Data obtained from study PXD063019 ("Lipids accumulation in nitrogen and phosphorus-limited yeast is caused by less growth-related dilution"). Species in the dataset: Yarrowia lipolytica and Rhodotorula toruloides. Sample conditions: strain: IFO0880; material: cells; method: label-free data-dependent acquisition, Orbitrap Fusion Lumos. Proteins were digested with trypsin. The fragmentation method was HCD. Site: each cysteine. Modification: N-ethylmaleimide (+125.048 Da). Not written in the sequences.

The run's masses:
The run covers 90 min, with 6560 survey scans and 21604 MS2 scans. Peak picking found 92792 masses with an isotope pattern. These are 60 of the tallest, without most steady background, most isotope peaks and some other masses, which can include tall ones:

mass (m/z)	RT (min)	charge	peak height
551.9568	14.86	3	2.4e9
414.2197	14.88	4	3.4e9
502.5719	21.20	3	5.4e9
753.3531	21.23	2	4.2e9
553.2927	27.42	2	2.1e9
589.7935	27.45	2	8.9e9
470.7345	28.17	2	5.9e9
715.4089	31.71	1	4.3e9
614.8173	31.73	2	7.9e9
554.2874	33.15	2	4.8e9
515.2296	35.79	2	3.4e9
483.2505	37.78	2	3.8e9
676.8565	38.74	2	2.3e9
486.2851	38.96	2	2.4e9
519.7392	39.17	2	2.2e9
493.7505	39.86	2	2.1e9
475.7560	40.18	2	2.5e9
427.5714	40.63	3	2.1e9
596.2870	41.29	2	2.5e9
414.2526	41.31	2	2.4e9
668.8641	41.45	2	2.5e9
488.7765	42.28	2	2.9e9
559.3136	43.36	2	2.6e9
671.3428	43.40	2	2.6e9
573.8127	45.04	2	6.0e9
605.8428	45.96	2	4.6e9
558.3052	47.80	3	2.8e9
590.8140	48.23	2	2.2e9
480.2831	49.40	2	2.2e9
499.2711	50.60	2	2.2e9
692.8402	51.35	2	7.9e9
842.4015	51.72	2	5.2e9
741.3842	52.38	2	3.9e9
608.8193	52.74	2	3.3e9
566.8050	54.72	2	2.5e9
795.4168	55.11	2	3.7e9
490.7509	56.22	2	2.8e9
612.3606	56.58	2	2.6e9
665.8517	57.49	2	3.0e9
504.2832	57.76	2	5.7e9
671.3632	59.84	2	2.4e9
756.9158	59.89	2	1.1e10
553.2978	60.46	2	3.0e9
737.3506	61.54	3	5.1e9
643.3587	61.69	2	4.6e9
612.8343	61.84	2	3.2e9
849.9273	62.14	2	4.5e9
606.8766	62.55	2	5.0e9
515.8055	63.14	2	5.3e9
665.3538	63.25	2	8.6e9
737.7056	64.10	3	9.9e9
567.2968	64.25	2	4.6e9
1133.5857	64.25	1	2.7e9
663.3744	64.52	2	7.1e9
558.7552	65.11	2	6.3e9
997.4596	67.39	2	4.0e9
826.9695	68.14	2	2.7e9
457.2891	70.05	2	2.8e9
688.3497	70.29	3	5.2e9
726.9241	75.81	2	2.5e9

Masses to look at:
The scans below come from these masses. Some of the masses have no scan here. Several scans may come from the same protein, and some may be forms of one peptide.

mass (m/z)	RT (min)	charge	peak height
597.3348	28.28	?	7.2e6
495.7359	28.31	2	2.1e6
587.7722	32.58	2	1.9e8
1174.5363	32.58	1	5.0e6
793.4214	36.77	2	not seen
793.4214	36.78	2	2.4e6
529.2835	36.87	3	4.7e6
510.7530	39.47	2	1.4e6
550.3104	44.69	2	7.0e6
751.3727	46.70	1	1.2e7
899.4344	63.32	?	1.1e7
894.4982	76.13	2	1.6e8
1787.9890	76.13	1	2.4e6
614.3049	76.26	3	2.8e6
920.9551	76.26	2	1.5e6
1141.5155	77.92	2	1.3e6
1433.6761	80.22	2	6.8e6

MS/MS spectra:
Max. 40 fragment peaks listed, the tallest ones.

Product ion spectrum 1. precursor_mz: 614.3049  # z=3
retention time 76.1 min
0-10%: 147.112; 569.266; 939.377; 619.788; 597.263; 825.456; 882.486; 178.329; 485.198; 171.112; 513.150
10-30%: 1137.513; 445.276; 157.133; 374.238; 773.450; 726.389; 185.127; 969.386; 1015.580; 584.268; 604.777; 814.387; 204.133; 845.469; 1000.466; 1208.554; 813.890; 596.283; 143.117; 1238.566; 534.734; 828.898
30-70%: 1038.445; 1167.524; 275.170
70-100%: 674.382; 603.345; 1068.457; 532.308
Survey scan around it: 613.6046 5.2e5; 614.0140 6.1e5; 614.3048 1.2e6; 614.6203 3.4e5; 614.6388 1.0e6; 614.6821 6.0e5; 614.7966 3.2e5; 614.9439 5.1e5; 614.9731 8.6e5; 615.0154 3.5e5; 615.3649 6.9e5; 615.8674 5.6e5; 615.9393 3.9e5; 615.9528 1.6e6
Ion assignments:
m/z 143.117: internal VA-CO
m/z 147.112: y1
m/z 157.133: a2
m/z 171.112: internal VA
m/z 185.127: b2
m/z 204.133: y2
m/z 275.170: y3
m/z 374.238: y4
m/z 445.276: y5
m/z 532.308: b5
m/z 603.345: b6
m/z 619.788: y13++
m/z 674.382: y8
m/z 773.450: y9
m/z 828.898: y17++
m/z 969.386: b9
m/z 1068.457: b10
m/z 1167.524: b11
m/z 1238.566: b12
First choice: ALAYLASPEVVAASAVAGK with an iron(III) ion in place of three protons (+52.911 Da) (unlocalised)
Confidence in the match: 90%
Protein: Homoaconitase, mitochondrial (RHTO0S_02e06700g, A0A061AI12)

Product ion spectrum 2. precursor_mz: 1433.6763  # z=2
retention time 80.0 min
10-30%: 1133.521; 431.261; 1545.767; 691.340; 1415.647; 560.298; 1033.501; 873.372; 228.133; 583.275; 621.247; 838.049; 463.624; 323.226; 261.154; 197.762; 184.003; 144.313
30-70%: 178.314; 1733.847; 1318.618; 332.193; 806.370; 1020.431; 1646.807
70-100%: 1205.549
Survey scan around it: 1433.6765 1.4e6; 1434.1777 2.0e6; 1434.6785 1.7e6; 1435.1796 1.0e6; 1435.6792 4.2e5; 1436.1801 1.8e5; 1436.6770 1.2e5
Ion assignments:
m/z 228.133: b2
m/z 261.154: y2
m/z 332.193: y3
m/z 431.261: y4
m/z 560.298: y5
m/z 691.340: y6
m/z 806.370: y7
m/z 873.372: b8-H2O
m/z 1020.431: b9
m/z 1033.501: y9
m/z 1133.521: b10
m/z 1205.549: y11
m/z 1318.618: y12
m/z 1415.647: y13-NH3
m/z 1545.767: y14
m/z 1646.807: y15
m/z 1733.847: y16
First choice: VQSETSMQELSTLNLGDNIDMEVANK
Confidence in the match: 99%
Protein: DNA replication factor A subunit Ssb3 (FGENESH: predicted gene_1.217, A0A061AG45)

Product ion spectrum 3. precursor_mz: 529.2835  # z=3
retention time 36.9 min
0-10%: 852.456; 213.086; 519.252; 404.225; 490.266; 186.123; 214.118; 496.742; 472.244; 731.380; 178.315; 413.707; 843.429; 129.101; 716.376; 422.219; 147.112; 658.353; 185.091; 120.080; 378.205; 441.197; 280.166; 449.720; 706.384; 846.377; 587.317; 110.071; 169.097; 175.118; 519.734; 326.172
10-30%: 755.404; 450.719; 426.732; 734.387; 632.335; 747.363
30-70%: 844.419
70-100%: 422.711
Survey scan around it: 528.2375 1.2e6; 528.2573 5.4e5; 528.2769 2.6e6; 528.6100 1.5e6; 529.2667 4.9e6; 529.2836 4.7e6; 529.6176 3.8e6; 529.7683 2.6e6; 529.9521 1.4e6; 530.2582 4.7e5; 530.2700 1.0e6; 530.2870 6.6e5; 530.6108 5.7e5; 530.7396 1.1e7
Ion assignments:
m/z 120.080: F immonium
m/z 129.101: y1-H2O
m/z 147.112: y1
m/z 378.205: y7++
m/z 426.732: y8++
m/z 490.266: b4
m/z 587.317: b5
m/z 658.353: y6
m/z 716.376: b6-H2O
m/z 734.387: b6
m/z 755.404: y7
m/z 852.456: y8
First choice: KPYTPFPPAQQPSK
Confidence in the match: 90%
Protein: KRR1 small subunit processome component (FGENESH: predicted gene_1.542, A0A0K3CC05)

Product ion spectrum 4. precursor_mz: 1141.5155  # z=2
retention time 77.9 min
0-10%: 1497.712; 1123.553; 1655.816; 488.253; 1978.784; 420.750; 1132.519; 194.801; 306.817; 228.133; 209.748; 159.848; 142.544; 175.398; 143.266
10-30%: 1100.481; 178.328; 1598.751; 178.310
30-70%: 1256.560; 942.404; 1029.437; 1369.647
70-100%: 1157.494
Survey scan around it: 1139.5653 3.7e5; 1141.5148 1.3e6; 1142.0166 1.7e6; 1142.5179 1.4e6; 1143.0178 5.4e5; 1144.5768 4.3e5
Ion assignments:
m/z 228.133: b2
m/z 488.253: y3
m/z 942.404: y6
m/z 1029.437: y7
m/z 1100.481: y8
m/z 1132.519: parent-H2O++
m/z 1157.494: y9
m/z 1256.560: y10
m/z 1369.647: y11
m/z 1497.712: y12
m/z 1598.751: y13
First choice: INCGNGTQLVGASPECLCK
Confidence in the match: 99%
Protein: ADC synthase (FGENESH: predicted gene_7.14, A0A0K3CFQ4)

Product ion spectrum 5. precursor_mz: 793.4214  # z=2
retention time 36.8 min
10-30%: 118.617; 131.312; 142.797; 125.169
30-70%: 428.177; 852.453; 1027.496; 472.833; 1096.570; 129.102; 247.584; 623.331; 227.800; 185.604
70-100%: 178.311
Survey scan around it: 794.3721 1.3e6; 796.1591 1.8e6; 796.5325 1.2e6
Ion assignments:
m/z 129.102: y1-H2O
m/z 852.453: y8
m/z 1096.570: y10
First choice: KPYTPFPPAQQPSK
Confidence in the match: 60%
Protein: KRR1 small subunit processome component (FGENESH: predicted gene_1.542, A0A0K3CC05), if the peptide is right

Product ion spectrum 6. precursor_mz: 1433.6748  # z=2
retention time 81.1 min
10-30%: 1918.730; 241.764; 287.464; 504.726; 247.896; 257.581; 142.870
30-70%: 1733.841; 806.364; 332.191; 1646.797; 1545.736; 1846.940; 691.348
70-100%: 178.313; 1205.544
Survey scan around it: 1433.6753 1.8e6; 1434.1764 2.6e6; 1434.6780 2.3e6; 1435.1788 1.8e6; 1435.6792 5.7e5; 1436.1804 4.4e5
The same precursor as scan 2. The peaks in common include scan 2's y3, y6, y7, y11, y14, y15 and y16.
Ion assignments:
m/z 332.191: y3
m/z 691.348: y6
m/z 806.364: y7
m/z 1205.544: y11
m/z 1545.736: y14
m/z 1646.797: y15
m/z 1733.841: y16
m/z 1846.940: y17
First choice: VQSETSMQELSTLNLGDNIDMEVANK
Confidence in the match: 90%
Protein: DNA replication factor A subunit Ssb3 (FGENESH: predicted gene_1.217, A0A061AG45)

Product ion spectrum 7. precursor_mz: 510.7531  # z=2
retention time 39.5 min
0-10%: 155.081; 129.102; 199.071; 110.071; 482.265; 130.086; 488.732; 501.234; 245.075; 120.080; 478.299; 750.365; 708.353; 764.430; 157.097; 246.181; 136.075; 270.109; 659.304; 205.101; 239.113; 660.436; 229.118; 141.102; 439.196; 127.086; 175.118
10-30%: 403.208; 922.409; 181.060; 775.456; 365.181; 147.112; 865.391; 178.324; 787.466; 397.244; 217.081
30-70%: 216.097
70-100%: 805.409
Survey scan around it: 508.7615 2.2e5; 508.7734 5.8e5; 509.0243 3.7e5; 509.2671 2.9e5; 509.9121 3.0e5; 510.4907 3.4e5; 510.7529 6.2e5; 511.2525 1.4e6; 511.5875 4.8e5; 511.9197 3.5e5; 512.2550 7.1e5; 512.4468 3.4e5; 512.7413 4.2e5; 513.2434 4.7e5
Ion assignments:
m/z 120.080: F immonium
m/z 129.102: y1-H2O
m/z 130.086: y1-NH3
m/z 147.112: y1
m/z 199.071: b2-NH3
m/z 216.097: b2
m/z 229.118: internal DL
m/z 403.208: y7++
m/z 478.299: y4
m/z 659.304: internal PDDLAF
m/z 708.353: y6
m/z 805.409: y7
First choice: SQPDDLAFK
Confidence in the match: 95%
Protein: SH3 domain-containing protein (AAT19DRAFT_11225, A0A2S9ZXI8)

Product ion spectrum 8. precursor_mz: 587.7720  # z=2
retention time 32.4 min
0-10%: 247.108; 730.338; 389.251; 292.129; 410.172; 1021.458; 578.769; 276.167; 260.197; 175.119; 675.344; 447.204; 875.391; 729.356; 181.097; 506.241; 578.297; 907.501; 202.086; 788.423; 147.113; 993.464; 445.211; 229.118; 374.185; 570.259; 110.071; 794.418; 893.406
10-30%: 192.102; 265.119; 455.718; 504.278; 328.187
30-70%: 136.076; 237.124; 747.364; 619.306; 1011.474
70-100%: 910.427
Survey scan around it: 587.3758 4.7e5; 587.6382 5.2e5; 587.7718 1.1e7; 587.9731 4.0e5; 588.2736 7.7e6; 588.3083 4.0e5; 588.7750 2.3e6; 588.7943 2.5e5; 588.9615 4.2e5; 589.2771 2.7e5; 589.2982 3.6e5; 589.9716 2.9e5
Ion assignments:
m/z 136.076: Y immonium
m/z 175.119: y1
m/z 229.118: internal DI
m/z 237.124: a2
m/z 247.108: b2-H2O
m/z 265.119: b2
m/z 276.167: y2
m/z 292.129: internal YQ
m/z 374.185: y6++
m/z 389.251: y3
m/z 410.172: b3-H2O
m/z 447.204: y7-NH3++
m/z 455.718: y7++
m/z 504.278: y4
m/z 506.241: y8++
m/z 578.769: parent-H2O++
m/z 619.306: y5
m/z 729.356: y6-H2O
m/z 730.338: y6-NH3
m/z 747.364: y6
m/z 893.406: y7-NH3
m/z 910.427: y7
m/z 993.464: y8-H2O
m/z 1011.474: y8
First choice: YTYQDDITR
Confidence in the match: 99%
Protein: Homoaconitase, mitochondrial (RHTO0S_02e06700g, A0A061AI12)

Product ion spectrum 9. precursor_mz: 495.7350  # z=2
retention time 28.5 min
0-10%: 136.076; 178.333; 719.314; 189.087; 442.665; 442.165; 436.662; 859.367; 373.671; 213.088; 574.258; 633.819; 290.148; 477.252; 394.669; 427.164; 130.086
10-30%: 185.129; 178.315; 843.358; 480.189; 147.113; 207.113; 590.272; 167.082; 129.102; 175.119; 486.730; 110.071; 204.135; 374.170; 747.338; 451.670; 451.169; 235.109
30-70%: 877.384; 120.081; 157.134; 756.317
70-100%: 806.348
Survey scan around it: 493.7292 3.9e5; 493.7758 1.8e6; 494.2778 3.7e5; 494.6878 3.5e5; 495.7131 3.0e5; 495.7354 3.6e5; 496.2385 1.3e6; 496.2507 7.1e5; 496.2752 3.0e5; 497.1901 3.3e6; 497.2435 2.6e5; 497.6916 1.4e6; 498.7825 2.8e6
Ion assignments:
m/z 157.134: a2
m/z 175.119: y1
m/z 185.129: b2
m/z 290.148: y2
m/z 394.669: y6-H2O++
m/z 486.730: parent-H2O++
m/z 590.272: y4
m/z 719.314: y5
m/z 806.348: y6
m/z 859.367: y7-H2O
m/z 877.384: y7
First choice: LASENWDR
Confidence in the match: 99%
Protein: KRR1 small subunit processome component (FGENESH: predicted gene_1.542, A0A0K3CC05)

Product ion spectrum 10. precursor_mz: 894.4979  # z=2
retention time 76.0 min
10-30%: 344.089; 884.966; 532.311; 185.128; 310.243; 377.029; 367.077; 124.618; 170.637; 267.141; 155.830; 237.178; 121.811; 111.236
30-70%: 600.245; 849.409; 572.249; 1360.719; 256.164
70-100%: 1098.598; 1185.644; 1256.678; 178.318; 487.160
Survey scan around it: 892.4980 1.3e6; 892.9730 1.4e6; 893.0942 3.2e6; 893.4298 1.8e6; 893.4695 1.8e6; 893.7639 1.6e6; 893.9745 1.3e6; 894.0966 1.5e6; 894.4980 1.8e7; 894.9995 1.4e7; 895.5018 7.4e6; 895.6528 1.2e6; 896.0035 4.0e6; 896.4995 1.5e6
Against scan 1, this peptide measures about 52.91 Da lighter. Recurring here: scan 1's b2 and b5. Shifted by that mass: that scan's b12 to 1185.644.
Ion assignments:
m/z 185.128: b2
m/z 256.164: b3
m/z 532.311: b5
m/z 1098.598: y12
m/z 1185.644: b12
m/z 1256.678: b13
First choice: ALAYLASPEVVAASAVAGK
Confidence in the match: 90%
Protein: Homoaconitase, mitochondrial (RHTO0S_02e06700g, A0A061AI12)

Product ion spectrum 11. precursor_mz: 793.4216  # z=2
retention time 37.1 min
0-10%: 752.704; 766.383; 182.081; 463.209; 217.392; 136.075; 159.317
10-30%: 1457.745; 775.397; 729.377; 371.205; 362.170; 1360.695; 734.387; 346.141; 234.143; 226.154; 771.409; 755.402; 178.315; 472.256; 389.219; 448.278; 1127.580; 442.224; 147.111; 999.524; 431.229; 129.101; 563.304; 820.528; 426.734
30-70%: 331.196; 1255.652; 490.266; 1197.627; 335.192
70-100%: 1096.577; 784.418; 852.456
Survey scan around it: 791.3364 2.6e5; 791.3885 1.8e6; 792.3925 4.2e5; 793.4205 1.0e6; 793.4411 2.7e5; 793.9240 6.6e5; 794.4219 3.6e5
The same neutral mass as scan 3, in a different charge state and at about the same time. Recurring here: scan 3's b4, b6, y1, y7, y8 and y8++.
Ion assignments:
m/z 129.101: y1-H2O
m/z 136.075: Y immonium
m/z 147.111: y1
m/z 226.154: b2
m/z 234.143: y2
m/z 331.196: y3
m/z 362.170: internal PYT
m/z 371.205: b3-H2O
m/z 389.219: b3
m/z 426.734: y8++
m/z 442.224: y4-NH3
m/z 472.256: b4-H2O
m/z 490.266: b4
m/z 729.377: y13++
m/z 734.387: b6
m/z 755.402: y7
m/z 784.418: parent-H2O++
m/z 852.456: y8
m/z 999.524: b9
m/z 1096.577: y10
m/z 1127.580: b10
m/z 1197.627: y11
m/z 1255.652: b11
m/z 1360.695: y12
m/z 1457.745: y13
First choice: KPYTPFPPAQQPSK
Confidence in the match: 99%
Protein: KRR1 small subunit processome component (FGENESH: predicted gene_1.542, A0A0K3CC05)

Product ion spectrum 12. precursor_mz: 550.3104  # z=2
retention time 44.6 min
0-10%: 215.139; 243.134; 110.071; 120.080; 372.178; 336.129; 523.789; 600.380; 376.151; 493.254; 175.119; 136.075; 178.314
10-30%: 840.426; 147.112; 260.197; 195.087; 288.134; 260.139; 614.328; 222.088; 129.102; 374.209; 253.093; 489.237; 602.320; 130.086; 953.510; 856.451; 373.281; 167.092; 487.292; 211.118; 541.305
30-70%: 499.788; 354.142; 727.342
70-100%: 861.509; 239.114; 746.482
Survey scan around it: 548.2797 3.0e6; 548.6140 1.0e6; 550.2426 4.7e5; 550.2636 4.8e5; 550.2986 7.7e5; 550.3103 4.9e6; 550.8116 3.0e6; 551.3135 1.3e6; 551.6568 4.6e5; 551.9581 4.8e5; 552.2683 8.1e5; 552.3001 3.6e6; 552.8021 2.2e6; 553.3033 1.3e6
Ion assignments:
m/z 110.071: H immonium
m/z 129.102: y1-H2O
m/z 130.086: y1-NH3
m/z 136.075: Y immonium
m/z 147.112: y1
m/z 211.118: a2
m/z 239.114: b2
m/z 253.093: internal HD
m/z 260.197: y2
m/z 336.129: b3-H2O
m/z 354.142: b3
m/z 373.281: y3
m/z 374.209: internal PYI
m/z 376.151: internal DPY
m/z 487.292: internal PYII
m/z 489.237: internal DPYI
m/z 499.788: y8++
m/z 541.305: parent-H2O++
m/z 600.380: internal PYIIL
m/z 727.342: b6
m/z 746.482: y6
m/z 840.426: b7
m/z 861.509: y7
m/z 953.510: b8
First choice: THDPYIILK
Confidence in the match: 99%
Protein: KRR1 small subunit processome component (FGENESH: predicted gene_1.542, A0A0K3CC05)

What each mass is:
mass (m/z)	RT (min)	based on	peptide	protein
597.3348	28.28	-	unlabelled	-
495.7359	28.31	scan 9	LASENWDR	KRR1 small subunit processome component (A0A0K3CC05)
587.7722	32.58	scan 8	YTYQDDITR	Homoaconitase, mitochondrial (A0A061AI12)
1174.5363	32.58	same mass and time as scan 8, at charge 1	YTYQDDITR	Homoaconitase, mitochondrial (A0A061AI12)
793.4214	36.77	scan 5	KPYTPFPPAQQPSK (uncertain)	KRR1 small subunit processome component (A0A0K3CC05), if the peptide is right
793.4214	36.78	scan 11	KPYTPFPPAQQPSK	KRR1 small subunit processome component (A0A0K3CC05)
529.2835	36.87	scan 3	KPYTPFPPAQQPSK	KRR1 small subunit processome component (A0A0K3CC05)
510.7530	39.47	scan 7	SQPDDLAFK	SH3 domain-containing protein (A0A2S9ZXI8)
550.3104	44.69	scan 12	THDPYIILK	KRR1 small subunit processome component (A0A0K3CC05)
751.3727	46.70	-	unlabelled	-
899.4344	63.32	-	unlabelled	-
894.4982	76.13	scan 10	ALAYLASPEVVAASAVAGK	Homoaconitase, mitochondrial (A0A061AI12)
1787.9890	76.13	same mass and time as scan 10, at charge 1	ALAYLASPEVVAASAVAGK	Homoaconitase, mitochondrial (A0A061AI12)
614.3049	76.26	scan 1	ALAYLASPEVVAASAVAGK and an iron(III) ion in place of three protons (+52.911 Da), position not fixed by the fragments	Homoaconitase, mitochondrial (A0A061AI12)
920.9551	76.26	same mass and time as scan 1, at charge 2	ALAYLASPEVVAASAVAGK + an iron(III) ion in place of three protons (+52.911 Da) (site open)	Homoaconitase, mitochondrial (A0A061AI12)
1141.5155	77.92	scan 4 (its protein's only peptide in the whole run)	INCGNGTQLVGASPECLCK	ADC synthase (A0A0K3CFQ4) (rests on one peptide)
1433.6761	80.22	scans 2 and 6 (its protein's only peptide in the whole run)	VQSETSMQELSTLNLGDNIDMEVANK	DNA replication factor A subunit Ssb3 (A0A061AG45) (rests on one peptide)

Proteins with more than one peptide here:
- Scans 1, 8 and 10: 2 peptides of Homoaconitase, mitochondrial (RHTO0S_02e06700g, A0A061AI12). These scans cover residues 454-472 and 541-549 of its 727 residues.
- Scans 3, 9, 11 and 12: 3 peptides of KRR1 small subunit processome component (FGENESH: predicted gene_1.542, A0A0K3CC05). These scans cover residues 124-132, 251-258 and 308-321 of its 394 residues. Scan 5 may belong here too.